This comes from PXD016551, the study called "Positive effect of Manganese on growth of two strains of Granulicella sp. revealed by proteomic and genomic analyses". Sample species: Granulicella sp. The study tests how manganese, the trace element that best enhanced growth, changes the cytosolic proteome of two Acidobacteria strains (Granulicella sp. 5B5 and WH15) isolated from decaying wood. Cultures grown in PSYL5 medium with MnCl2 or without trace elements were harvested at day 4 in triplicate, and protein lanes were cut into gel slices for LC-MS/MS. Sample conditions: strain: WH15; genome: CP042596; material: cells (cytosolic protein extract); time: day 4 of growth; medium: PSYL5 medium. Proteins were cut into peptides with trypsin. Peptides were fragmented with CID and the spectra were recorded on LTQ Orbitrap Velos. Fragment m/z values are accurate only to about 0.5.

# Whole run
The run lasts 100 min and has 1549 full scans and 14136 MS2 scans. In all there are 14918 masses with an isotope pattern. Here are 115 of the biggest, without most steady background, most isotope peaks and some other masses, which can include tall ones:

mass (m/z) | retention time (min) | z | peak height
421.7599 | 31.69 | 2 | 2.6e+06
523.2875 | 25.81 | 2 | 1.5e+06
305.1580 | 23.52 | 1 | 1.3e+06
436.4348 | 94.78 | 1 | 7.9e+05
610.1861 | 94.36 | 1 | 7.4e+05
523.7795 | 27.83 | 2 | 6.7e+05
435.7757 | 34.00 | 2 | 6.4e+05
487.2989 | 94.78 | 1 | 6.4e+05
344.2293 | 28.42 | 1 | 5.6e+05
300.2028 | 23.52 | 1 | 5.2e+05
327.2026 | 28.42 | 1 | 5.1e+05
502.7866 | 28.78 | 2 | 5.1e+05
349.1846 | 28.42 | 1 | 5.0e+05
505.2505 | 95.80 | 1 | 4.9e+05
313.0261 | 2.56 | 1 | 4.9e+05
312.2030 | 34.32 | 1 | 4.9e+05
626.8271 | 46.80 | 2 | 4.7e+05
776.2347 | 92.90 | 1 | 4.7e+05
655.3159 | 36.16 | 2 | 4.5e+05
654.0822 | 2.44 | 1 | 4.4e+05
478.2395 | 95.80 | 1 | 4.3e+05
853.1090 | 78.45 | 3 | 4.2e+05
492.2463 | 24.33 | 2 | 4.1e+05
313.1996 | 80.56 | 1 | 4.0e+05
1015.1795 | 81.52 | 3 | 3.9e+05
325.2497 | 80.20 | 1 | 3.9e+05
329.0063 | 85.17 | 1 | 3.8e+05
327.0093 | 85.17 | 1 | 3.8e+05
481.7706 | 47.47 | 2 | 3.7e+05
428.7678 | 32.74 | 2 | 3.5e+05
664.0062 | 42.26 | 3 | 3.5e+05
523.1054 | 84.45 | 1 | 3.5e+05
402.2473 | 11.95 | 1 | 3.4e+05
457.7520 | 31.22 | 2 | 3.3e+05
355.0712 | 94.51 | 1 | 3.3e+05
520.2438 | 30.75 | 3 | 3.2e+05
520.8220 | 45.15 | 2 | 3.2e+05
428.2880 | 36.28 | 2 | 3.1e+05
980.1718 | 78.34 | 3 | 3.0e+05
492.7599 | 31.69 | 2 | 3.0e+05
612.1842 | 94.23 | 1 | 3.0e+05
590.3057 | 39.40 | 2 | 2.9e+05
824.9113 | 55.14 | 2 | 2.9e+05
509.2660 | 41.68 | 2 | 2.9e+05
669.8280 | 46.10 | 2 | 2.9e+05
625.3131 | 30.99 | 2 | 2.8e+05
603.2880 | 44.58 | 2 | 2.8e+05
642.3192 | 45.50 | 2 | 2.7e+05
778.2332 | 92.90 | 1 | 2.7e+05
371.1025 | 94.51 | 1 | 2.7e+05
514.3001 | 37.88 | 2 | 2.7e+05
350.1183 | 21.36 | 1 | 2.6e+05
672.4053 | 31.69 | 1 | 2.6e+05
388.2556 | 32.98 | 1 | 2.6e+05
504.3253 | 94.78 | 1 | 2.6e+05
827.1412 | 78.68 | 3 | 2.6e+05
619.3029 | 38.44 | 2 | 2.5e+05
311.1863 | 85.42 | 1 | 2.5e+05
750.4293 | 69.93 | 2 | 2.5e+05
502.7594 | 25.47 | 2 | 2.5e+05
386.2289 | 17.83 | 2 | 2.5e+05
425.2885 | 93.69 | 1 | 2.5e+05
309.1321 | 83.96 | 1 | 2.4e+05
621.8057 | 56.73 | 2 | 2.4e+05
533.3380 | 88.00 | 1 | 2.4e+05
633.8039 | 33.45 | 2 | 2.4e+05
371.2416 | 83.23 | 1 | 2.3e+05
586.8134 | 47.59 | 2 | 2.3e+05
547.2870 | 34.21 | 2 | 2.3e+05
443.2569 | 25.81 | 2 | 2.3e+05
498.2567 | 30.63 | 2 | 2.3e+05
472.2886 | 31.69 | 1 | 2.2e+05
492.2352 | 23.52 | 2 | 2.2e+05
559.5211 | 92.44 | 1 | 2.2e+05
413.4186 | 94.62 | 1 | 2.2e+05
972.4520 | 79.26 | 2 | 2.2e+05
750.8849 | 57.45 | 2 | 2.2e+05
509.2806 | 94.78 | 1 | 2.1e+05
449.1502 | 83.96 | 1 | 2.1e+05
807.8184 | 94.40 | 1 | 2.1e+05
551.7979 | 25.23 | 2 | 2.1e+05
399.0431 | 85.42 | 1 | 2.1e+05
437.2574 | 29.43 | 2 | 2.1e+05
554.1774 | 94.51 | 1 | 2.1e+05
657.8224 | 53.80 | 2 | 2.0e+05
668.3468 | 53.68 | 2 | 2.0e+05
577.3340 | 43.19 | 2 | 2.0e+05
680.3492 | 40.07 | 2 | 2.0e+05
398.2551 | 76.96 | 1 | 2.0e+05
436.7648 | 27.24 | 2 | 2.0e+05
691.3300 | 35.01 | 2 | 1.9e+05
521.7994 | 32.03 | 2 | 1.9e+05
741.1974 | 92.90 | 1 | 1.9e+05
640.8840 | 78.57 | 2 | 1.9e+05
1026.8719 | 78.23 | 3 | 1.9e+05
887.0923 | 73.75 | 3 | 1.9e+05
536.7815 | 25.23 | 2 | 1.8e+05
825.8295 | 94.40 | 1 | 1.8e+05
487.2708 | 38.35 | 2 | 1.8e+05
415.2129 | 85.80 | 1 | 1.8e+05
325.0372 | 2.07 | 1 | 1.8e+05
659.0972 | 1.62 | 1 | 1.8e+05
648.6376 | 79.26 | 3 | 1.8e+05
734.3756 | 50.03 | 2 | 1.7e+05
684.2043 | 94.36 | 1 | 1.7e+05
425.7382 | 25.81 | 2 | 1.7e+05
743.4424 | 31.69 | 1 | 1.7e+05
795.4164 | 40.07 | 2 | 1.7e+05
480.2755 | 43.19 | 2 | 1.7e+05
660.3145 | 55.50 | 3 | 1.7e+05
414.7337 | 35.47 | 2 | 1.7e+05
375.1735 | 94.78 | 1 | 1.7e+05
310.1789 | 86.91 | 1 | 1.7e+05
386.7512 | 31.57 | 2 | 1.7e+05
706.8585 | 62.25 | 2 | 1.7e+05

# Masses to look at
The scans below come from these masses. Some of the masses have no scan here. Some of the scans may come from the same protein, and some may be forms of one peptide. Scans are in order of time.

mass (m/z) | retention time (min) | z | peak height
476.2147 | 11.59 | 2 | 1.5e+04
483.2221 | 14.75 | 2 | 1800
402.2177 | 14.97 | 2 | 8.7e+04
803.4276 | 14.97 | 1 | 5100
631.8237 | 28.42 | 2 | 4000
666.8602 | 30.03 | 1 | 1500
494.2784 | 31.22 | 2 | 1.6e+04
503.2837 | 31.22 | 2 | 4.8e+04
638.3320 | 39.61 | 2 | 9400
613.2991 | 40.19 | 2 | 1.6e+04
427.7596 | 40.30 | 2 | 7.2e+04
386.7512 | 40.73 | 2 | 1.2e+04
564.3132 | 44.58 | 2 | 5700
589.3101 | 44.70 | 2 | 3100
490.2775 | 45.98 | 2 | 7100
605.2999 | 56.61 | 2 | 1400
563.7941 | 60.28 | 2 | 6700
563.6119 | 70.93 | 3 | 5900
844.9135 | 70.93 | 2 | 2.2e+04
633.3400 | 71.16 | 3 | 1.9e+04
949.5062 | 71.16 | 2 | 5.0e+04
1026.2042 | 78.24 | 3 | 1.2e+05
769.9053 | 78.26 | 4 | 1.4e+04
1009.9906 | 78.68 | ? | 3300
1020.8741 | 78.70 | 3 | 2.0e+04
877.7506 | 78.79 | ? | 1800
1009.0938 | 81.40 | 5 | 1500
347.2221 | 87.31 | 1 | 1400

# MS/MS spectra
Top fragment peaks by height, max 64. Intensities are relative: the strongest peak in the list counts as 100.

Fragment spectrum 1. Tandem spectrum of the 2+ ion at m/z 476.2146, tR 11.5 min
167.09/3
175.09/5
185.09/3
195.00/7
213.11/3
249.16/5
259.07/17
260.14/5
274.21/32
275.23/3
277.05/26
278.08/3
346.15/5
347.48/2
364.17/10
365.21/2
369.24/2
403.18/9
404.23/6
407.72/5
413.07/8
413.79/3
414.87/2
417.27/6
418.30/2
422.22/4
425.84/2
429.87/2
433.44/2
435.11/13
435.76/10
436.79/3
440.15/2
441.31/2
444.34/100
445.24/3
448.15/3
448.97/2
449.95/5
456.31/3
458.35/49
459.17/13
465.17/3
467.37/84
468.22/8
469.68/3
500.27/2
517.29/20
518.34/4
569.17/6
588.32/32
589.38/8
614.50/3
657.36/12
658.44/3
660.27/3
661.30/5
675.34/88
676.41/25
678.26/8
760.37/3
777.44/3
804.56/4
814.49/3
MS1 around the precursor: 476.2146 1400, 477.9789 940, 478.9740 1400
Annotated peaks: 175.09 is y1 | 274.21 is y2 | 403.18 is y3 | 517.29 is y4 | 588.32 is y5 | 675.34 is y6 | 277.05 is b2 | 364.17 is b3 | 435.11 is b4 | 678.26 is b6 | 777.44 is b7 | 500.27 is y4-NH3 | 657.36 is y6-H2O | 259.07 is b2-H2O | 346.15 is b3-H2O | 660.27 is b6-H2O | 661.30 is b6-NH3 | 760.37 is b7-NH3 | 249.16 is a2 | 467.37 is precursor-H2O 2+ | 365.21 is b3 M+1 | 518.34 is y4 M+1 | 589.38 is y5 M+1 | 658.44 is y6-H2O M+1 | 676.41 is y6 M+1
Proposed peptide: M(+15.99)ESANEVR
Probability: 99%
Competing matches: none
Protein: DNA-directed RNA polymerase subunit beta (rpoB, A0A4Q0T5U3, Granulicella sibirica)

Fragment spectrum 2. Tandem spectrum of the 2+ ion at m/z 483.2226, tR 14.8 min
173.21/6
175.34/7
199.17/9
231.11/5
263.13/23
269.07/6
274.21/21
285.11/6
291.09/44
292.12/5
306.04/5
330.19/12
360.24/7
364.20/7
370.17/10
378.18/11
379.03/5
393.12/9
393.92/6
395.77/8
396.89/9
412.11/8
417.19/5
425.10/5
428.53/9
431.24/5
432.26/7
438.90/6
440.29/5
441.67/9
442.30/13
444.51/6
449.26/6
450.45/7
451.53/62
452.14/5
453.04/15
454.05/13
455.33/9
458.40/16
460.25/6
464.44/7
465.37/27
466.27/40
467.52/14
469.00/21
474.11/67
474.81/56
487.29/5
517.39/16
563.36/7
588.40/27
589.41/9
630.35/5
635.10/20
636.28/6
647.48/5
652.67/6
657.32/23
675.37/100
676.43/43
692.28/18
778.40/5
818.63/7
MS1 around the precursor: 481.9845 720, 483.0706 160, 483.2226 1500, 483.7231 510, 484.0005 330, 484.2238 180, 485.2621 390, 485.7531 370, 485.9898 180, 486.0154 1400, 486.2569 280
Against scan 1, this peptide measures about 14.02 Da heavier. Shared peaks include that scan's y2, y4, y5 and y6. Shifted by that mass: that scan's b2 to 291.09, b3 to 378.18, b4 to 449.26, b6 to 692.28.
Annotated peaks: 274.21 is y2 | 517.39 is y4 | 588.40 is y5 | 675.37 is y6 | 291.09 is b2 | 378.18 is b3 | 449.26 is b4 | 563.36 is b5 | 692.28 is b6 | 657.32 is y6-H2O | 360.24 is b3-H2O | 431.24 is b4-H2O | 263.13 is a2 | 474.11 is precursor-H2O 2+ | 589.41 is y5 M+1 | 676.43 is y6 M+1
Proposed peptide: M(+15.99)E(+14.02)SANEVR
Probability: 90%
Competing matches: none
Protein: DNA-directed RNA polymerase subunit beta (rpoB, A0A4Q0T5U3, Granulicella sibirica)

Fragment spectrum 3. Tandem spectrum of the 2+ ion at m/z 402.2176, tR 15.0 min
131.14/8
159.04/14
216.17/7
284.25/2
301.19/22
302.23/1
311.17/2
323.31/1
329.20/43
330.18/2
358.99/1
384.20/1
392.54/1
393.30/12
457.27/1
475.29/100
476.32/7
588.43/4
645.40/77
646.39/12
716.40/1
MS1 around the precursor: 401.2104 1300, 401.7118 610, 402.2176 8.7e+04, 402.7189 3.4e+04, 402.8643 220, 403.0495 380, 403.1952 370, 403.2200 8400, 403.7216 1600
Annotated peaks: 475.29 is y5 | 588.43 is y6 | 645.40 is y7 | 159.04 is b2 | 216.17 is b3 | 329.20 is b4 | 457.27 is y5-H2O | 311.17 is b4-H2O | 131.14 is a2 | 301.19 is a4 | 393.30 is precursor-H2O 2+ | 476.32 is y5 M+1 | 646.39 is y7 M+1
Proposed peptide: SAGLPSSGK
Probability: 99%
Competing matches: none
Protein: DNA-directed RNA polymerase subunit beta (rpoB, A0A4Q0T5U3, Granulicella sibirica)

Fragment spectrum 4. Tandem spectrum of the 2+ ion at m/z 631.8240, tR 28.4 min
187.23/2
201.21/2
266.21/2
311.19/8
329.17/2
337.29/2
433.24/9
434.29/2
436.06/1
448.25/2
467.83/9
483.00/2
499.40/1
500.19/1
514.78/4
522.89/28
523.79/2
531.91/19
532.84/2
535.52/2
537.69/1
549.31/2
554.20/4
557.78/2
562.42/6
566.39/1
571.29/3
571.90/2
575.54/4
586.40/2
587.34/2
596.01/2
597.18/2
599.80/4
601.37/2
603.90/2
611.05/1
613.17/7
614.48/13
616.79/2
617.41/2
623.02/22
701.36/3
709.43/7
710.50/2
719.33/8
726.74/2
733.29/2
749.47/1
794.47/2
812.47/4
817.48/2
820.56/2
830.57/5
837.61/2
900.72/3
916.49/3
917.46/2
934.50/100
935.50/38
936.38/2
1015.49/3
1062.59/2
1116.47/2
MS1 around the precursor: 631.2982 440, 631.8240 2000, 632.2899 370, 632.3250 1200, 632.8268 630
Annotated peaks: 433.24 is y4 | 562.42 is y5 | 709.43 is y6 | 837.61 is y7 | 934.50 is y8 | 467.83 is y8 2+ | 531.91 is y9 2+ | 575.54 is y10 2+ | 329.17 is b3 | 554.20 is b5 | 701.36 is b6 | 830.57 is b7 | 1015.49 is b9 | 1116.47 is b10 | 916.49 is y8-H2O | 522.89 is y9-H2O 2+ | 311.19 is b3-H2O | 812.47 is b7-H2O | 623.02 is precursor-H2O 2+ | 434.29 is y4 M+1 | 710.50 is y6 M+1 | 935.50 is y8 M+1
Proposed peptide: LSQPQFEGQTK
Probability: 99%
Competing matches: none
Protein: DNA gyrase subunit B (gyrB, A0A4Q0T2S0, Granulicella sibirica)

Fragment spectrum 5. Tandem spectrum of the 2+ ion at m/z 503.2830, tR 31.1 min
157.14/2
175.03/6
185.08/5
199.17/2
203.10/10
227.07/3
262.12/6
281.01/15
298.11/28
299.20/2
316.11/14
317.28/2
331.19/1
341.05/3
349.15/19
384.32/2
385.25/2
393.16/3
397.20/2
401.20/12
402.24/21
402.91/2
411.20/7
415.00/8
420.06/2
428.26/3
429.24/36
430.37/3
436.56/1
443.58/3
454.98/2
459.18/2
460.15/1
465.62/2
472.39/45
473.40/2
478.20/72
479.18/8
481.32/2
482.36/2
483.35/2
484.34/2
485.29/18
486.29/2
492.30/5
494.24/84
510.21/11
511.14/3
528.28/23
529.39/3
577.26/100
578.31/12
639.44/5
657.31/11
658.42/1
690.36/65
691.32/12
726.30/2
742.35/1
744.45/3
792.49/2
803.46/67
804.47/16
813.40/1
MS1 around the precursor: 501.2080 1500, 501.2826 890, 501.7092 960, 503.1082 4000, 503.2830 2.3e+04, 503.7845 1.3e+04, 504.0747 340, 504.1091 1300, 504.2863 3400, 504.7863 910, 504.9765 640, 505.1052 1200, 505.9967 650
Annotated peaks: 262.12 is y2 | 349.15 is y3 | 478.20 is y4 | 577.26 is y5 | 690.36 is y6 | 803.46 is y7 | 402.24 is y7 2+ | 203.10 is b2 | 316.11 is b3 | 429.24 is b4 | 528.28 is b5 | 657.31 is b6 | 744.45 is b7 | 157.14 is y1-H2O | 185.08 is b2-H2O | 298.11 is b3-H2O | 411.20 is b4-H2O | 510.21 is b5-H2O | 639.44 is b6-H2O | 401.20 is a4 | 494.24 is precursor-H2O 2+ | 430.37 is b4 M+1 | 479.18 is y4 M+1 | 511.14 is b5-H2O M+1 | 529.39 is b5 M+1 | 578.31 is y5 M+1 | 658.42 is b6 M+1 | 691.32 is y6 M+1 | 804.47 is y7 M+1
Proposed peptide: TTLLVESSR
Probability: 99%
Competing matches: none
Protein: Large ribosomal subunit protein uL4 (rplD, A0A7W7ZA18, Granulicella aggregans)

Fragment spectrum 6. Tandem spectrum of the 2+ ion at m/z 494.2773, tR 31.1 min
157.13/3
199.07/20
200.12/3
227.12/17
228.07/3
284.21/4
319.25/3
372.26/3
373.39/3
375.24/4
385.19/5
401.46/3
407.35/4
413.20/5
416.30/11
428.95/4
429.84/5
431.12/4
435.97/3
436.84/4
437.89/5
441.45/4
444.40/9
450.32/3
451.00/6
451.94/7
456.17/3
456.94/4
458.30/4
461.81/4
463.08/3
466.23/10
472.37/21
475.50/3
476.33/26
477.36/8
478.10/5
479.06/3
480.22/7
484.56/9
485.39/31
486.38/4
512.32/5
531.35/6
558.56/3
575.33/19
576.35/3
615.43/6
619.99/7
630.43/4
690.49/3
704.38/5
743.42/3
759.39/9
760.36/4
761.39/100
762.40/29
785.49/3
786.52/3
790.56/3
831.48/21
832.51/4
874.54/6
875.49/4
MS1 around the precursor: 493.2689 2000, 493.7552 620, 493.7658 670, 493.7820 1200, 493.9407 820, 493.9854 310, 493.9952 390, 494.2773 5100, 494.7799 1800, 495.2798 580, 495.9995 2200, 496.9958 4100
Annotated peaks: 375.24 is y3 | 476.33 is y4 | 575.33 is y5 | 704.38 is y6 | 761.39 is y7 | 874.54 is y8 | 227.12 is b2 | 284.21 is b3 | 413.20 is b4 | 512.32 is b5 | 157.13 is y1-H2O | 458.30 is y4-H2O | 743.42 is y7-H2O | 199.07 is a2 | 785.49 is a8 | 485.39 is precursor-H2O 2+ | 477.36 is y4 M+1 | 576.35 is y5 M+1 | 762.40 is y7 M+1 | 875.49 is y8 M+1
Proposed peptide: ILGEVTAER
Probability: 99%
Competing matches: none
Protein: GMP synthase [glutamine-hydrolyzing] (guaA, A0A7W7ZDF2, Granulicella aggregans)

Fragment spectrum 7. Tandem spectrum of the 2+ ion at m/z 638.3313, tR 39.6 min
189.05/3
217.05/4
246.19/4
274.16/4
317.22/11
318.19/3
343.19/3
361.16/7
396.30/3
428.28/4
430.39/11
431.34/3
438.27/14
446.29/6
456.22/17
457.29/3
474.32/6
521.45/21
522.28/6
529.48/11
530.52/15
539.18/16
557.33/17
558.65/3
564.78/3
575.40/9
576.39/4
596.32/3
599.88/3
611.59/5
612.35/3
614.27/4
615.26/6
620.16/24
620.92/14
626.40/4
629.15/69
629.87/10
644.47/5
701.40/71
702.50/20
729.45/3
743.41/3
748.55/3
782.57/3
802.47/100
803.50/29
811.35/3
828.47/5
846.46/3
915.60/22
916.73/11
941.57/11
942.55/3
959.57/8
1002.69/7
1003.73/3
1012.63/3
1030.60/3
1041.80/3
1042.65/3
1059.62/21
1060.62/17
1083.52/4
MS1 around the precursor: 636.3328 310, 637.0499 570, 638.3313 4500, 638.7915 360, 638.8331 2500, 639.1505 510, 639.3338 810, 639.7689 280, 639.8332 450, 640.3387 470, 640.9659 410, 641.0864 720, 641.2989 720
Annotated peaks: 317.22 is y3 | 430.39 is y4 | 529.48 is y5 | 644.47 is y6 | 701.40 is y7 | 802.47 is y8 | 915.60 is y9 | 1002.69 is y10 | 1059.62 is y11 | 530.52 is y11 2+ | 217.05 is b2 | 274.16 is b3 | 361.16 is b4 | 474.32 is b5 | 575.40 is b6 | 846.46 is b9 | 959.57 is b10 | 1030.60 is b11 | 626.40 is y6-H2O | 521.45 is y11-H2O 2+ | 343.19 is b4-H2O | 456.22 is b5-H2O | 557.33 is b6-H2O | 614.27 is b7-H2O | 729.45 is b8-H2O | 828.47 is b9-H2O | 941.57 is b10-H2O | 1012.63 is b11-H2O | 1083.52 is b12-H2O | 189.05 is a2 | 446.29 is a5 | 629.15 is precursor-H2O 2+ | 431.34 is y4 M+1 | 576.39 is b6 M+1 | 702.50 is y7 M+1 | 803.50 is y8 M+1 | 916.73 is y9 M+1 | 942.55 is b10-H2O M+1 | 1003.73 is y10 M+1 | 1060.62 is y11 M+1
Proposed peptide: SEGSLTGDVIAAR
Probability: 99%
Competing matches: none
Protein: Cytoskeletal protein CcmA (Bactofilin family) (HDF16_003253, A0A7W7ZEQ6, Granulicella aggregans)

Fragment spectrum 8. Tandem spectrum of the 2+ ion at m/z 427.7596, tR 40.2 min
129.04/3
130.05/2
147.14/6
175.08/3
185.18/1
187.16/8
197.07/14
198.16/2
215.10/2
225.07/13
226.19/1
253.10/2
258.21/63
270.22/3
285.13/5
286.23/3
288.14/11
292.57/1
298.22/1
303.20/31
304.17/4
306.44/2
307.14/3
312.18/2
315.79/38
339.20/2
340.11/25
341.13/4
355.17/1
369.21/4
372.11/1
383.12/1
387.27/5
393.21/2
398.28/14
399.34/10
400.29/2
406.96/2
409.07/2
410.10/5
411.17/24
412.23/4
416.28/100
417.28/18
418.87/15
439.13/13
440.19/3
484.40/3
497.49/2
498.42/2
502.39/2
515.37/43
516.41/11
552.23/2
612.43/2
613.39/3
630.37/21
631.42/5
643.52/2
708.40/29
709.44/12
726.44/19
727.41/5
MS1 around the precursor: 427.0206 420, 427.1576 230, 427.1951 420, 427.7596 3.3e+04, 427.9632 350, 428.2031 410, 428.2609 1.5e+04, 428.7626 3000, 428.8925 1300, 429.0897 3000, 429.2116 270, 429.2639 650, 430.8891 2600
Annotated peaks: 147.14 is y1 | 303.20 is y2 | 416.28 is y3 | 515.37 is y4 | 258.21 is y4 2+ | 630.37 is y5 | 315.79 is y5 2+ | 225.07 is b2 | 340.11 is b3 | 439.13 is b4 | 708.40 is b6 | 129.04 is y1-H2O | 285.13 is y2-H2O | 398.28 is y3-H2O | 498.42 is y4-NH3 | 613.39 is y5-NH3 | 726.44 is y6-NH3 | 197.07 is a2 | 312.18 is a3 | 411.17 is a4 | 418.87 is precursor-H2O 2+ | 417.28 is y3 M+1 | 440.19 is b4 M+1 | 516.41 is y4 M+1 | 631.42 is y5 M+1 | 709.44 is b6 M+1 | 727.41 is y6-NH3 M+1
Proposed peptide: (-17.03)-QIDVLRK
Probability: 95%
Competing matches: none
Protein: DNA-directed RNA polymerase subunit beta (rpoB, A0A4Q0T5U3, Granulicella sibirica)

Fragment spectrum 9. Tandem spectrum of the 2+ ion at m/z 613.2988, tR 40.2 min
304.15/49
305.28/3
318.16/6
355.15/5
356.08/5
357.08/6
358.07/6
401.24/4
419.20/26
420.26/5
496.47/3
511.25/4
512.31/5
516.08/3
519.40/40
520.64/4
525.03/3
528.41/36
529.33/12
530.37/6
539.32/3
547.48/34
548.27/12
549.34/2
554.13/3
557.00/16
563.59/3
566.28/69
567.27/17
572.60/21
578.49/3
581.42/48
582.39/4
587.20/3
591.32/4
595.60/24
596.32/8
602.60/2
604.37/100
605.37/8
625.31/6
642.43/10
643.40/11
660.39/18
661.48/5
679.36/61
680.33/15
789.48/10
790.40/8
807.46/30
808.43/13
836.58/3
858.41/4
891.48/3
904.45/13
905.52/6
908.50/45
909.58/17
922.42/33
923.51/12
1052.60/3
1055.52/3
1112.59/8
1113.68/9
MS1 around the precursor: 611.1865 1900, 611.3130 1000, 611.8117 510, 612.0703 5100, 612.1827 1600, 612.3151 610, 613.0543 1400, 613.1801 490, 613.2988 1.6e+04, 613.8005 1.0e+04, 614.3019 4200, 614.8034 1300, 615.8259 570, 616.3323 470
Annotated peaks: 304.15 is y2 | 566.28 is y4 | 679.36 is y5 | 807.46 is y6 | 908.50 is y7 | 1055.52 is y8 | 528.41 is y8 2+ | 1112.59 is y9 | 557.00 is y9 2+ | 318.16 is b3 | 660.39 is b6 | 922.42 is b8 | 891.48 is y7-NH3 | 642.43 is b6-H2O | 643.40 is b6-NH3 | 904.45 is b8-H2O | 419.20 is y3 or b4 | 789.48 is b7-H2O or y6-H2O | 604.37 is precursor-H2O 2+ | 567.27 is y4 M+1 | 680.33 is y5 M+1 | 808.43 is y6 M+1 | 909.58 is y7 M+1 | 923.51 is b8 M+1
Proposed peptide: IGM(+15.99)TQIFDER
Probability: 99%
Competing matches: none
Protein: a variant or close relative of Large ribosomal subunit protein uL3 (rplC, A0A7W7ZA52, Granulicella aggregans)

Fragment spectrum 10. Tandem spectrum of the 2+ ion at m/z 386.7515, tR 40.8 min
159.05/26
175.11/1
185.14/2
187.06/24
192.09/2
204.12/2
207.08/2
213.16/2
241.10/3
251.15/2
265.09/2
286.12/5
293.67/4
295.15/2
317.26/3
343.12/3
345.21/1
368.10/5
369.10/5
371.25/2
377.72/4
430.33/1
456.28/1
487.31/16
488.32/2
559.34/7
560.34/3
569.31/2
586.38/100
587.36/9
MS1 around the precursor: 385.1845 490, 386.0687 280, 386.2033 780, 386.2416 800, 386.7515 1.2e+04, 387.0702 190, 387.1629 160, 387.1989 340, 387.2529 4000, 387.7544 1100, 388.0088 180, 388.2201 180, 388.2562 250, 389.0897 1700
Annotated peaks: 204.12 is y2 | 317.26 is y3 | 487.31 is y5 | 586.38 is y6 | 293.67 is y6 2+ | 187.06 is b2 | 286.12 is b3 | 343.12 is b4 | 456.28 is b5 | 159.05 is a2 | 377.72 is precursor-H2O 2+ | 488.32 is y5 M+1 | 587.36 is y6 M+1
Proposed peptide: SVVGILGK
Probability: 90%
Competing matches: none
Protein: Large ribosomal subunit protein uL3 (rplC, A0A7W7ZA52, Granulicella aggregans)

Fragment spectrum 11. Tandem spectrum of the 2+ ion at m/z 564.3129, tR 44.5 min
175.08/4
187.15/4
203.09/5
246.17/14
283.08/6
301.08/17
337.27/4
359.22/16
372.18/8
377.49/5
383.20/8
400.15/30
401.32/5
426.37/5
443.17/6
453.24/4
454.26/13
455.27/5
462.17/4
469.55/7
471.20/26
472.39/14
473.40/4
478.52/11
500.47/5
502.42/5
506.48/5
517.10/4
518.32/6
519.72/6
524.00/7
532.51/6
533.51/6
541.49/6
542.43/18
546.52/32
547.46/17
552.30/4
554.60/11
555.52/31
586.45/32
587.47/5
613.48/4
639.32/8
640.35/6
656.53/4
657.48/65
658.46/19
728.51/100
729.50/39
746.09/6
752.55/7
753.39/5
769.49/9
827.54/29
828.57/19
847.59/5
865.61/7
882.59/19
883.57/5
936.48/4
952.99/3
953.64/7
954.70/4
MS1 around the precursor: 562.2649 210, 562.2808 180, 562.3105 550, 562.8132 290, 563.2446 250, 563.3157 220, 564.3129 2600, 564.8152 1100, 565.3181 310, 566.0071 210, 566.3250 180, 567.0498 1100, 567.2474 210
Annotated peaks: 175.08 is y1 | 246.17 is y2 | 359.22 is y3 | 472.39 is y4 | 586.45 is y5 | 657.48 is y6 | 728.51 is y7 | 827.54 is y8 | 478.52 is y9 2+ | 301.08 is b3 | 400.15 is b4 | 471.20 is b5 | 542.43 is b6 | 769.49 is b8 | 882.59 is b9 | 953.64 is b10 | 283.08 is b3-H2O | 383.20 is b4-NH3 | 453.24 is b5-H2O | 454.26 is b5-NH3 | 639.32 is b7-NH3 | 936.48 is b10-NH3 | 372.18 is a4 | 555.52 is precursor-H2O 2+ | 401.32 is b4 M+1 | 473.40 is y4 M+1 | 587.47 is y5 M+1 | 658.46 is y6 M+1 | 729.50 is y7 M+1 | 828.57 is y8 M+1 | 883.57 is b9 M+1 | 954.70 is b10 M+1
Proposed peptide: N(+0.98)GQVAANILAR
Probability: 98%
Competing matches: none
Protein: a variant or close relative of Cytoskeletal protein CcmA (Bactofilin family) (HDF16_003253, A0A7W7ZEQ6, Granulicella aggregans)

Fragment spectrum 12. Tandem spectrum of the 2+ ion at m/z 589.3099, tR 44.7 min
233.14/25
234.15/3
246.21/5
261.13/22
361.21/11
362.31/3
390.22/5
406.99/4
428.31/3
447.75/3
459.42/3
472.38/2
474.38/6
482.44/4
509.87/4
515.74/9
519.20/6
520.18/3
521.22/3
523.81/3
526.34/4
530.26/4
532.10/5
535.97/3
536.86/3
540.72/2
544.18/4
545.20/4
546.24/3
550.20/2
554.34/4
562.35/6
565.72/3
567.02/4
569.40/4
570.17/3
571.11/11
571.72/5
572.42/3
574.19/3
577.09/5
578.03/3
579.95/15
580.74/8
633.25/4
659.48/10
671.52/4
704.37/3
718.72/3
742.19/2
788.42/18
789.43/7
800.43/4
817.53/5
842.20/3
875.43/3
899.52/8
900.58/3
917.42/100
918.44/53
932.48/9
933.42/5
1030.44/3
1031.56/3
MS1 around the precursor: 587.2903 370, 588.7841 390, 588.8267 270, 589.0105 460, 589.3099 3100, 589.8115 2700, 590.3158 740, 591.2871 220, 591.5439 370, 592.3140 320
Annotated peaks: 246.21 is y2 | 361.21 is y3 | 474.38 is y4 | 659.48 is y6 | 788.42 is y7 | 917.42 is y8 | 515.74 is y9 2+ | 261.13 is b2 | 390.22 is b3 | 519.20 is b4 | 633.25 is b5 | 704.37 is b6 | 817.53 is b7 | 932.48 is b8 | 1031.56 is b9 | 899.52 is y8-H2O | 800.43 is b7-NH3 | 233.14 is a2 | 520.18 is b4 M+1 | 900.58 is y8-H2O M+1 | 918.44 is y8 M+1 | 933.42 is b8 M+1
Proposed peptide: FIEENALDVK
Probability: 99%
Competing matches: none
Protein: DNA gyrase subunit B (gyrB, A0A4Q0T2S0, Granulicella sibirica)

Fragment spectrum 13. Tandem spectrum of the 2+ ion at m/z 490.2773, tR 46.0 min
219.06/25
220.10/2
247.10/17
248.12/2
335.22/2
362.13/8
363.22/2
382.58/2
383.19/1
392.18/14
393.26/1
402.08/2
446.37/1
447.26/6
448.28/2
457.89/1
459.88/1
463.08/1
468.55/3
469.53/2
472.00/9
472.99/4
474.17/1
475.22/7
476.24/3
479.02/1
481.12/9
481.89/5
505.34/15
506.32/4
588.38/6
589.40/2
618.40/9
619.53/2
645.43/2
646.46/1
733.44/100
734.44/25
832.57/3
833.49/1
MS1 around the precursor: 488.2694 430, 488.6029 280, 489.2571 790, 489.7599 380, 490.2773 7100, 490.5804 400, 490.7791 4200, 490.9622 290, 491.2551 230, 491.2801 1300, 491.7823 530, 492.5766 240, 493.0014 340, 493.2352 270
Annotated peaks: no assignments
Proposed peptide: no confident match

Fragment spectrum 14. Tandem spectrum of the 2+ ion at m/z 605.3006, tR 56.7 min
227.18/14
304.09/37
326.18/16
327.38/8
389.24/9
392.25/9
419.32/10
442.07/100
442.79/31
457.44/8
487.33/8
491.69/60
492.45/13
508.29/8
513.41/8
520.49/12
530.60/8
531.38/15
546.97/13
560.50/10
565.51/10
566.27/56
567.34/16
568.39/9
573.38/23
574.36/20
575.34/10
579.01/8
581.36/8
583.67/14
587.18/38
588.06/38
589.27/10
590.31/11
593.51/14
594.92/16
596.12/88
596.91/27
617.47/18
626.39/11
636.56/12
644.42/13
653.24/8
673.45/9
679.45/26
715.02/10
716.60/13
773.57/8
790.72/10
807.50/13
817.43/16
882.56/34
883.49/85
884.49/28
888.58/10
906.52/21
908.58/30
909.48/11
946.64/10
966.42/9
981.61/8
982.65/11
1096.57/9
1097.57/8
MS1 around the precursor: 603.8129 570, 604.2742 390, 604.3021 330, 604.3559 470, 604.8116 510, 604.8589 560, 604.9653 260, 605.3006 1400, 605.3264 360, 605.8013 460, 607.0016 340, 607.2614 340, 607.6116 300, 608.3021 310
Against scan 9, this peptide measures about 16.00 Da lighter. The peaks in common include scan 9's y2, y4, y5, y6 and y7. Shifted by that mass, divided by the ion's charge: that scan's b6 to 644.42, b8 to 906.52, y8 2+ to 520.49, y9 to 1096.57.
Annotated peaks: 304.09 is y2 | 419.32 is y3 | 566.27 is y4 | 679.45 is y5 | 807.50 is y6 | 908.58 is y7 | 520.49 is y8 2+ | 1096.57 is y9 | 531.38 is b5 | 644.42 is b6 | 906.52 is b8 | 513.41 is b5-H2O | 626.39 is b6-H2O | 773.57 is b7-H2O | 888.58 is b8-H2O | 596.12 is precursor-H2O 2+ | 567.34 is y4 M+1 | 909.48 is y7 M+1 | 1097.57 is y9 M+1
Proposed peptide: IGMTQIFDER
Probability: 99%
Competing matches: none
Protein: a variant or close relative of Large ribosomal subunit protein uL3 (rplC, A0A7W7ZA52, Granulicella aggregans)

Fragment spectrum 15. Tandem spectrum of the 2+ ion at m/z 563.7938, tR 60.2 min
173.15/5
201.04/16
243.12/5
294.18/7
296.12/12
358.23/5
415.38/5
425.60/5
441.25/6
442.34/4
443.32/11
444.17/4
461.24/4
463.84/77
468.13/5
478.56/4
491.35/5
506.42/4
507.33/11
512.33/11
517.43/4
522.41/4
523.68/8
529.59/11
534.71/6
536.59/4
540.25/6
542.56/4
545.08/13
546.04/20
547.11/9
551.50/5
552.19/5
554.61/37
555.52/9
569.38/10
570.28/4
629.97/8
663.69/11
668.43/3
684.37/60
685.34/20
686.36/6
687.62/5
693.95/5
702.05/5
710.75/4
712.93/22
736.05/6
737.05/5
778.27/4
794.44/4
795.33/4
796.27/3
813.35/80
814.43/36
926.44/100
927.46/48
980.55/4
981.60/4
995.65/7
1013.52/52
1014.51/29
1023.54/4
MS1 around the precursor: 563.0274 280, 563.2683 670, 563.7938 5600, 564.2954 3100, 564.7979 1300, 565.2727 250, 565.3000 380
Annotated peaks: 294.18 is y2 | 441.25 is y3 | 512.33 is y4 | 569.38 is y5 | 684.37 is y6 | 813.35 is y7 | 926.44 is y8 | 463.84 is y8 2+ | 1013.52 is y9 | 507.33 is y9 2+ | 201.04 is b2 | 443.32 is b4 | 686.36 is b7 | 980.55 is b9 | 795.33 is y7-H2O | 296.12 is b3-H2O | 540.25 is b5-H2O | 668.43 is b7-H2O | 173.15 is a2 | 415.38 is a4 | 554.61 is precursor-H2O 2+ | 444.17 is b4 M+1 | 570.28 is y5 M+1 | 685.34 is y6 M+1 | 814.43 is y7 M+1 | 927.46 is y8 M+1 | 1014.51 is y9 M+1
Proposed peptide: ISIEDGAFFK
Probability: 99%
Competing matches: none
Protein: Cytoskeletal protein CcmA (Bactofilin family) (HDF16_003253, A0A7W7ZEQ6, Granulicella aggregans)

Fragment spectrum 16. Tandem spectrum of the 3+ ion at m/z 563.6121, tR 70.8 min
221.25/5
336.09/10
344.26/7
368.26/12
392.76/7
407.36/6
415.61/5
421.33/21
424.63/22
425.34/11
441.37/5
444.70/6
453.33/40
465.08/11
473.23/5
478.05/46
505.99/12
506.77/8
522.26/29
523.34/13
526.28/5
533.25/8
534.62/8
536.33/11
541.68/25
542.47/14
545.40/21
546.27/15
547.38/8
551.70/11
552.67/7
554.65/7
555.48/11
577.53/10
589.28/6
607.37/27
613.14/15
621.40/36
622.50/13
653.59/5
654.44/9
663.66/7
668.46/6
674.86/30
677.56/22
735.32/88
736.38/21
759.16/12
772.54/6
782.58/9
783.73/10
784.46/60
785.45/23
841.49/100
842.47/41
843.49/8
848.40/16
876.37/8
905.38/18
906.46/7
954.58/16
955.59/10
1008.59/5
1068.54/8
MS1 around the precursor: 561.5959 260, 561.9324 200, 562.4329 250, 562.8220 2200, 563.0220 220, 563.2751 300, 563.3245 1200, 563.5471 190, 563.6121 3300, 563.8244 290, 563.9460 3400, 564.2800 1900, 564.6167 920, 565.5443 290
Annotated peaks: 407.36 is y3 | 522.26 is y4 | 621.40 is y5 | 784.46 is y6 | 392.76 is y6 2+ | 841.49 is y7 | 421.33 is y7 2+ | 954.58 is y8 | 478.05 is y8 2+ | 577.53 is y10 2+ | 613.14 is y11 2+ | 677.56 is y12 2+ | 759.16 is y13 2+ | 336.09 is b3 | 465.08 is b4 | 536.33 is b5 | 607.37 is b6 | 735.32 is b7 | 368.26 is b7 2+ | 848.40 is b8 | 424.63 is b8 2+ | 905.38 is b9 | 453.33 is b9 2+ | 1068.54 is b10 | 534.62 is b10 2+ | 668.46 is y12-H2O 2+ | 589.28 is b6-H2O | 523.34 is y4 M+1 | 622.50 is y5 M+1 | 736.38 is b7 M+1 | 785.45 is y6 M+1 | 842.47 is y7 M+1 | 906.46 is b9 M+1 | 955.59 is y8 M+1
Proposed peptide: DGYEAAQIGYVDFIK
Probability: 99%
Competing matches: none
Protein: Large ribosomal subunit protein uL3 (rplC, A0A7W7ZA52, Granulicella aggregans)

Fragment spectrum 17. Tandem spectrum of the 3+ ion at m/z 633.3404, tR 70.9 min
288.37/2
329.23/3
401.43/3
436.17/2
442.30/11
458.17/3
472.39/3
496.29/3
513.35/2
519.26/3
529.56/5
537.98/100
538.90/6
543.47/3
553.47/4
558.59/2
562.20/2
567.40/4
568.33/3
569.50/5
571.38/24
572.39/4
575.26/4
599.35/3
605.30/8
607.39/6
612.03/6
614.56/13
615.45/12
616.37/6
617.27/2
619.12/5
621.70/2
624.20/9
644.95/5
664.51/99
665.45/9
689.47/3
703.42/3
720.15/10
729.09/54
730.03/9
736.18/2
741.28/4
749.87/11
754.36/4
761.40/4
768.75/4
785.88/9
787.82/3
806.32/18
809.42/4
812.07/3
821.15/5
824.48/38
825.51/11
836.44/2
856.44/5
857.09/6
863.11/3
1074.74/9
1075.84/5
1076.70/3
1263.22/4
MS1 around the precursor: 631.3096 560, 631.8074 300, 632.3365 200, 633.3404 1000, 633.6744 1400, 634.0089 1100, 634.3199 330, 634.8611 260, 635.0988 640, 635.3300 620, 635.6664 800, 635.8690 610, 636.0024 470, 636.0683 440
Annotated peaks: 288.37 is y2 | 401.43 is y3 | 614.56 is y5 | 1074.74 is y9 | 537.98 is y9 2+ | 664.51 is y12 2+ | 729.09 is y13 2+ | 785.88 is y14 2+ | 821.15 is y15 2+ | 329.23 is b4 | 442.30 is b5 | 571.38 is b6 | 824.48 is b9 | 569.50 is b12 2+ | 806.32 is b16 2+ | 720.15 is y13-H2O 2+ | 572.39 is b6 M+1 | 825.51 is b9 M+1 | 1075.84 is y9 M+1
Proposed peptide: GEAAIEPGVPESFNVLIR
Probability: 99%
Competing matches: none
Protein: DNA-directed RNA polymerase subunit beta (rpoB, A0A4Q0T5U3, Granulicella sibirica)

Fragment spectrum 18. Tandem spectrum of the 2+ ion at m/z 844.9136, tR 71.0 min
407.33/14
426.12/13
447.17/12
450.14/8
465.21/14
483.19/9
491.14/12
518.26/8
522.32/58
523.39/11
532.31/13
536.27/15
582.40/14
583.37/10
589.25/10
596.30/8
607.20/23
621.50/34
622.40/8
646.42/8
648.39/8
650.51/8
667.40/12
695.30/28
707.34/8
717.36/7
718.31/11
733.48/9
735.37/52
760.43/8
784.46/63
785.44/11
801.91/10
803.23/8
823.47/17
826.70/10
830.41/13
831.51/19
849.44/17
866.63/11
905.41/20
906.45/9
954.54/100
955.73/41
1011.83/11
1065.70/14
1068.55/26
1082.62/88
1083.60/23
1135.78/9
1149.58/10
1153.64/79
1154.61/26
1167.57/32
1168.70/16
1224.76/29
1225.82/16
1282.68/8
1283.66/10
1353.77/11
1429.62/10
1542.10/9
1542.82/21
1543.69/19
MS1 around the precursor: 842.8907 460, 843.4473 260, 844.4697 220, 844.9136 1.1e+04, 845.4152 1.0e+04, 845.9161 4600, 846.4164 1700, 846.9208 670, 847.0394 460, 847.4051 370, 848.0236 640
Same neutral mass as scan 16, in a different charge state and at about the same time. Recurring here: that scan's b7, b9, b10, y3, y4, y5, y6 and y8.
Annotated peaks: 407.33 is y3 | 522.32 is y4 | 621.50 is y5 | 784.46 is y6 | 954.54 is y8 | 1082.62 is y9 | 1153.64 is y10 | 1224.76 is y11 | 1353.77 is y12 | 465.21 is b4 | 536.27 is b5 | 607.20 is b6 | 735.37 is b7 | 905.41 is b9 | 1068.55 is b10 | 1167.57 is b11 | 1282.68 is b12 | 1429.62 is b13 | 1542.82 is b14 | 823.47 is y7-H2O | 447.17 is b4-H2O | 518.26 is b5-H2O | 589.25 is b6-H2O | 717.36 is b7-H2O | 718.31 is b7-NH3 | 830.41 is b8-H2O | 1149.58 is b11-H2O | 707.34 is a7 | 523.39 is y4 M+1 | 622.40 is y5 M+1 | 785.44 is y6 M+1 | 906.45 is b9 M+1 | 955.73 is y8 M+1 | 1083.60 is y9 M+1 | 1154.61 is y10 M+1 | 1168.70 is b11 M+1 | 1225.82 is y11 M+1 | 1543.69 is b14 M+1
Proposed peptide: DGYEAAQIGYVDFIK
Probability: 99%
Competing matches: none
Protein: Large ribosomal subunit protein uL3 (rplC, A0A7W7ZA52, Granulicella aggregans)

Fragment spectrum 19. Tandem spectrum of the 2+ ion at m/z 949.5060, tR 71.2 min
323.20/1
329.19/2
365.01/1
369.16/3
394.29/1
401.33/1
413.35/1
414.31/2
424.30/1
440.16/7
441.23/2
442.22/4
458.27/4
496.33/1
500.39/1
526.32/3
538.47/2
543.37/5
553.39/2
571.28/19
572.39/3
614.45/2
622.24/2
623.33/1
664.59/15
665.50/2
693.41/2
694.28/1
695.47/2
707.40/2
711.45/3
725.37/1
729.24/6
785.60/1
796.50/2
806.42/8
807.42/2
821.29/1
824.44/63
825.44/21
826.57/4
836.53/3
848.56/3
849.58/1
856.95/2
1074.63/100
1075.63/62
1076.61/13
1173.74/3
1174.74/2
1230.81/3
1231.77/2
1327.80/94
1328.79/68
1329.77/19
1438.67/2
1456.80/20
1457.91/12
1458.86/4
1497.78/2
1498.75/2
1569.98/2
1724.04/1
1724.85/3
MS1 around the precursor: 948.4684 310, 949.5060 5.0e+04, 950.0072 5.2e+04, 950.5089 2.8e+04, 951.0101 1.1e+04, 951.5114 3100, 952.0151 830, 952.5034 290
Same neutral mass as scan 17, at another charge and at about the same time. Shared peaks include that scan's b4, b5, b6, b9, y3, y5, y9 and y12 2+.
Annotated peaks: 401.33 is y3 | 500.39 is y4 | 614.45 is y5 | 848.56 is y7 | 1074.63 is y9 | 1173.74 is y10 | 1230.81 is y11 | 1327.80 is y12 | 664.59 is y12 2+ | 1456.80 is y13 | 329.19 is b4 | 442.22 is b5 | 571.28 is b6 | 824.44 is b9 | 1497.78 is b15 | 424.30 is b5-H2O | 707.40 is b8-H2O | 806.42 is b9-H2O | 414.31 is a5 | 543.37 is a6 | 572.39 is b6 M+1 | 807.42 is b9-H2O M+1 | 825.44 is b9 M+1 | 849.58 is y7 M+1 | 1075.63 is y9 M+1 | 1174.74 is y10 M+1 | 1231.77 is y11 M+1 | 1328.79 is y12 M+1 | 1457.91 is y13 M+1 | 1498.75 is b15 M+1
Proposed peptide: GEAAIEPGVPESFNVLIR
Probability: 99%
Competing matches: none
Protein: DNA-directed RNA polymerase subunit beta (rpoB, A0A4Q0T5U3, Granulicella sibirica)

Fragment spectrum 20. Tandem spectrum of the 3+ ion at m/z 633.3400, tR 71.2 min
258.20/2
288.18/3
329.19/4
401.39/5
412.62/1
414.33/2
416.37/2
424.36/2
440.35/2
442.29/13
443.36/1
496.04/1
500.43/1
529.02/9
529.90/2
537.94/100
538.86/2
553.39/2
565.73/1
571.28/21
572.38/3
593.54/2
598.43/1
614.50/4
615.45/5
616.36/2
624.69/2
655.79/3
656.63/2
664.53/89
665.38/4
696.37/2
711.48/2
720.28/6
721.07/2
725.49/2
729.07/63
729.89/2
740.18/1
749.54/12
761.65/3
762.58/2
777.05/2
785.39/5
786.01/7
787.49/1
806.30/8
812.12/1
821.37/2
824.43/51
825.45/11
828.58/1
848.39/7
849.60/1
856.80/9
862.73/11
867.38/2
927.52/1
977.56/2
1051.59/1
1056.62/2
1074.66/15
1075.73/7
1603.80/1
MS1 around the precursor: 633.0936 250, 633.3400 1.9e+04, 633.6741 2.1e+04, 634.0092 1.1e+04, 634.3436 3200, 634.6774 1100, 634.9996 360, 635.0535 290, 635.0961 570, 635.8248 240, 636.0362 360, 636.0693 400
The same neutral mass as scan 19, in a different charge state and at about the same time. Shared peaks include scan 19's b5, b6, b9, y3, y4, y5, y9 and y12 2+.
Annotated peaks: 288.18 is y2 | 401.39 is y3 | 500.43 is y4 | 614.50 is y5 | 761.65 is y6 | 1074.66 is y9 | 537.94 is y9 2+ | 664.53 is y12 2+ | 729.07 is y13 2+ | 785.39 is y14 2+ | 856.80 is y16 2+ | 258.20 is b3 | 329.19 is b4 | 442.29 is b5 | 571.28 is b6 | 725.49 is b8 | 824.43 is b9 | 749.54 is b15 2+ | 862.73 is b17 2+ | 1056.62 is y9-H2O | 529.02 is y9-H2O 2+ | 424.36 is b5-H2O | 553.39 is b6-H2O | 443.36 is b5 M+1 | 572.38 is b6 M+1 | 825.45 is b9 M+1 | 1075.73 is y9 M+1
Proposed peptide: GEAAIEPGVPESFNVLIR
Probability: 99%
Competing matches: none
Protein: DNA-directed RNA polymerase subunit beta (rpoB, A0A4Q0T5U3, Granulicella sibirica)

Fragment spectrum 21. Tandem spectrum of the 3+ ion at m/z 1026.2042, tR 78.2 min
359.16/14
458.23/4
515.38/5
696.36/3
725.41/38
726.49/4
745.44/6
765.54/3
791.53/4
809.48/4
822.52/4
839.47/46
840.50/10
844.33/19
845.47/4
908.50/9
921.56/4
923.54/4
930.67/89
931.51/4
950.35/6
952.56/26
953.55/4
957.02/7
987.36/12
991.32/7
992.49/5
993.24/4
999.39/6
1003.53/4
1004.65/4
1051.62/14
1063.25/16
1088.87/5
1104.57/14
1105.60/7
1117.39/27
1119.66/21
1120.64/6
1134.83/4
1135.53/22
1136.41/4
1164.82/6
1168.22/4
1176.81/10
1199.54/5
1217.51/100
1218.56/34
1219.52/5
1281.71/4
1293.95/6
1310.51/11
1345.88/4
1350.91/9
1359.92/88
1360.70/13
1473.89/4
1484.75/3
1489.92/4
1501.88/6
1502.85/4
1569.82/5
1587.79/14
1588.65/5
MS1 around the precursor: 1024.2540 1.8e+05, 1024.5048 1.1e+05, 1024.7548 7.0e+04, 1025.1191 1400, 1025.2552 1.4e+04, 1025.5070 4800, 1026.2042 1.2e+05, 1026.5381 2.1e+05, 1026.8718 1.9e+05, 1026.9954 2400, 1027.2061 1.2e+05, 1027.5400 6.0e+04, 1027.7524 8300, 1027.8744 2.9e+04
Annotated peaks: 359.16 is y3 | 458.23 is y4 | 515.38 is y5 | 725.41 is y7 | 839.47 is y8 | 952.56 is y9 | 1051.62 is y10 | 1164.82 is y11 | 1489.92 is y14 | 745.44 is y14 2+ | 930.67 is y18 2+ | 987.36 is y19 2+ | 1117.39 is y21 2+ | 844.33 is b7 | 1104.57 is b9 | 1217.51 is b10 | 1587.79 is b14 | 957.02 is b17 2+ | 1063.25 is b19 2+ | 1119.66 is b20 2+ | 1176.81 is b21 2+ | 1281.71 is b23 2+ | 1310.51 is b24 2+ | 1359.92 is b25 2+ | 822.52 is y8-NH3 | 921.56 is y18-H2O 2+ | 1199.54 is b10-H2O | 1350.91 is b25-H2O 2+ | 726.49 is y7 M+1 | 840.50 is y8 M+1 | 845.47 is b7 M+1 | 953.55 is y9 M+1 | 1105.60 is b9 M+1 | 1218.56 is b10 M+1 | 1588.65 is b14 M+1
Proposed peptide: ILPEEDM(+15.99)PYLPDGTPVEIVLNPLGVPSR
Probability: 90%
Competing matches: none
Protein: DNA-directed RNA polymerase subunit beta (rpoB, A0A4Q0T5U3, Granulicella sibirica)

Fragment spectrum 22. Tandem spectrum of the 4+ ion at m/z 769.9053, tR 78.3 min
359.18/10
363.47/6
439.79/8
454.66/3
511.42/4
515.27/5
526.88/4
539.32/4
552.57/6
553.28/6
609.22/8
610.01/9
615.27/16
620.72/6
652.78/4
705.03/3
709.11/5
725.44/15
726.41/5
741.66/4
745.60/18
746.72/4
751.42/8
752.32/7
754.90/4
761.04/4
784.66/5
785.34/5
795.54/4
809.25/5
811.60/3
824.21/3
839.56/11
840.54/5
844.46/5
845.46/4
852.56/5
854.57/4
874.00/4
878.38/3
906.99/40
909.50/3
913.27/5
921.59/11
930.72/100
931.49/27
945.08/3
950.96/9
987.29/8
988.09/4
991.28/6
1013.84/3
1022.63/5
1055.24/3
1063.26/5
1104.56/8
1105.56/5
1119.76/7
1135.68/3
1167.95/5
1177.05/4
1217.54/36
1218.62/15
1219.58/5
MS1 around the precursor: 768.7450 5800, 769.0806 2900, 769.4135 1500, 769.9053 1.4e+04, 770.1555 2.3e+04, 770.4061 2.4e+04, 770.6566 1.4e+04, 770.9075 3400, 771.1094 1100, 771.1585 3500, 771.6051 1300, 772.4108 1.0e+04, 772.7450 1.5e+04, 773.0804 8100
The same neutral mass as scan 21, in a different charge state and at about the same time. Recurring here: scan 21's b10, y3, y5, y7, y8, y14 2+, y18 2+ and y19 2+.
Annotated peaks: 359.18 is y3 | 515.27 is y5 | 725.44 is y7 | 839.56 is y8 | 745.60 is y14 2+ | 930.72 is y18 2+ | 987.29 is y19 2+ | 844.46 is b7 | 1104.56 is b9 | 1217.54 is b10 | 921.59 is y18-H2O 2+ | 726.41 is y7 M+1 | 840.54 is y8 M+1 | 1105.56 is b9 M+1 | 1218.62 is b10 M+1
Proposed peptide: ILPEEDM(+15.99)PYLPDGTPVEIVLNPLGVPSR
Probability: 90%
Competing matches: none
Protein: DNA-directed RNA polymerase subunit beta (rpoB, A0A4Q0T5U3, Granulicella sibirica)

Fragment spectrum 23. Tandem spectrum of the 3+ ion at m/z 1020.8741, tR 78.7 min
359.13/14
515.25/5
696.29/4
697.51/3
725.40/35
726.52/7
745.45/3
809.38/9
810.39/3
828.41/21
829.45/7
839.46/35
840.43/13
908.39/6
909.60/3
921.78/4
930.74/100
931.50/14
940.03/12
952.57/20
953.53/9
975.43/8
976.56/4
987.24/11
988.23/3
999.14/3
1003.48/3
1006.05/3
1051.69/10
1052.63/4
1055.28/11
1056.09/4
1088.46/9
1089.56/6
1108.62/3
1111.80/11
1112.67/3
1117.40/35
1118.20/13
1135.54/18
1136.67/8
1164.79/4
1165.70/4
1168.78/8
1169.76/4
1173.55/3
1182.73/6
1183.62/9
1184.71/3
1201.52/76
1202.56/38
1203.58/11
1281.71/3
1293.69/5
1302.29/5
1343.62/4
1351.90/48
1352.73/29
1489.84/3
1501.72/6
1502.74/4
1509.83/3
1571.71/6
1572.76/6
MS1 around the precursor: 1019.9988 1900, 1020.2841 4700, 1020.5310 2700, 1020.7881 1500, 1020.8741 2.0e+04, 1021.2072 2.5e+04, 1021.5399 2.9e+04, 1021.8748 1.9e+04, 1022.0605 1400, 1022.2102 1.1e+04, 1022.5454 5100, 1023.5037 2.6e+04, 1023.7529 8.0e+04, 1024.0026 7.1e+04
Compared with scan 21, the neutral mass is about 15.99 Da lighter. The peaks in common include scan 21's y9, y10, y11, y14, y14 2+, y18 2+, y19 2+ and y21 2+. Moved by the same mass, divided by the ion's charge: that scan's b7 to 828.41, b9 to 1088.46, b10 to 1201.52, b14 to 1571.71, b19 2+ to 1055.28.
Annotated peaks: 359.13 is y3 | 515.25 is y5 | 725.40 is y7 | 839.46 is y8 | 952.57 is y9 | 1051.69 is y10 | 1164.79 is y11 | 1293.69 is y12 | 1489.84 is y14 | 745.45 is y14 2+ | 930.74 is y18 2+ | 987.24 is y19 2+ | 1117.40 is y21 2+ | 1182.73 is y22 2+ | 828.41 is b7 | 1088.46 is b9 | 1201.52 is b10 | 1571.71 is b14 | 1055.28 is b19 2+ | 1111.80 is b20 2+ | 1168.78 is b21 2+ | 1302.29 is b24 2+ | 1351.90 is b25 2+ | 1183.62 is b10-H2O | 940.03 is b17-H2O 2+ | 726.52 is y7 M+1 | 829.45 is b7 M+1 | 840.43 is y8 M+1 | 953.53 is y9 M+1 | 1052.63 is y10 M+1 | 1089.56 is b9 M+1 | 1165.70 is y11 M+1 | 1184.71 is b10-H2O M+1 | 1202.56 is b10 M+1 | 1572.76 is b14 M+1
Proposed peptide: ILPEEDMPYLPDGTPVEIVLNPLGVPSR
Probability: 90%
Competing matches: none
Protein: DNA-directed RNA polymerase subunit beta (rpoB, A0A4Q0T5U3, Granulicella sibirica)

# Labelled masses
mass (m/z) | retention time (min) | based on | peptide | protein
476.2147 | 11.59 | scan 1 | M(+15.99)ESANEVR | rpoB
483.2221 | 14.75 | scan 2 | M(+15.99)E(+14.02)SANEVR | rpoB
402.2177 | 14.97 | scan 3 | SAGLPSSGK | rpoB
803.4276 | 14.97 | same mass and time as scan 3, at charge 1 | SAGLPSSGK | rpoB
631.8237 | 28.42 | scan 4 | LSQPQFEGQTK | gyrB
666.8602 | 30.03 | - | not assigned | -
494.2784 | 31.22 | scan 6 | ILGEVTAER | guaA
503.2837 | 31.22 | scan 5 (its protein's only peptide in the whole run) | TTLLVESSR | rplD (rests on one peptide)
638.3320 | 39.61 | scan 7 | SEGSLTGDVIAAR | Cytoskeletal protein CcmA (Bactofilin family) (A0A7W7ZEQ6)
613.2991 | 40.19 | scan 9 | IGM(+15.99)TQIFDER | a variant or close relative of rplC
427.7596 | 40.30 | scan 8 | (-17.03)-QIDVLRK | rpoB
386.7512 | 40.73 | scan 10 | SVVGILGK | rplC
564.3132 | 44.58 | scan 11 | N(+0.98)GQVAANILAR | a variant or close relative of Cytoskeletal protein CcmA (Bactofilin family) (A0A7W7ZEQ6)
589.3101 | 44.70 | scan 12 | FIEENALDVK | gyrB
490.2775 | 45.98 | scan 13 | not assigned | -
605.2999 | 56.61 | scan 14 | IGMTQIFDER | a variant or close relative of rplC
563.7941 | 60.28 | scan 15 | ISIEDGAFFK | Cytoskeletal protein CcmA (Bactofilin family) (A0A7W7ZEQ6)
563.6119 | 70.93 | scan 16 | DGYEAAQIGYVDFIK | rplC
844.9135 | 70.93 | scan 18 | DGYEAAQIGYVDFIK | rplC
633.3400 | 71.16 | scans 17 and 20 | GEAAIEPGVPESFNVLIR | rpoB
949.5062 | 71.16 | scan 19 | GEAAIEPGVPESFNVLIR | rpoB
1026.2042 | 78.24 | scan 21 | ILPEEDM(+15.99)PYLPDGTPVEIVLNPLGVPSR | rpoB
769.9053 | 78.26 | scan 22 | ILPEEDM(+15.99)PYLPDGTPVEIVLNPLGVPSR | rpoB
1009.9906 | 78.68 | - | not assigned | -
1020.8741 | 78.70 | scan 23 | ILPEEDMPYLPDGTPVEIVLNPLGVPSR | rpoB
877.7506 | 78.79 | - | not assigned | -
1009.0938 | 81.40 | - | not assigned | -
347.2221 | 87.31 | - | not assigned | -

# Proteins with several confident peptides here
- Scans 1, 2, 3, 8, 17, 19, 20, 21, 22 and 23: 5 peptides of DNA-directed RNA polymerase subunit beta (rpoB, A0A4Q0T5U3, Granulicella sibirica). These scans cover residues 1157-1163, 1215-1242, 1271-1278, 1334-1342 and 1444-1461 of its 1490 residues.
- Scans 4 and 12: 2 peptides of DNA gyrase subunit B (gyrB, A0A4Q0T2S0, Granulicella sibirica). These scans cover residues 358-368 and 871-880 of its 884 residues.
- Scans 7, 11 and 15: 3 peptides of Cytoskeletal protein CcmA (Bactofilin family) (HDF16_003253, A0A7W7ZEQ6, Granulicella aggregans) or of its close relatives.
- Scans 9, 10, 14, 16 and 18: 3 peptides of Large ribosomal subunit protein uL3 (rplC, A0A7W7ZA52, Granulicella aggregans) or of its close relatives.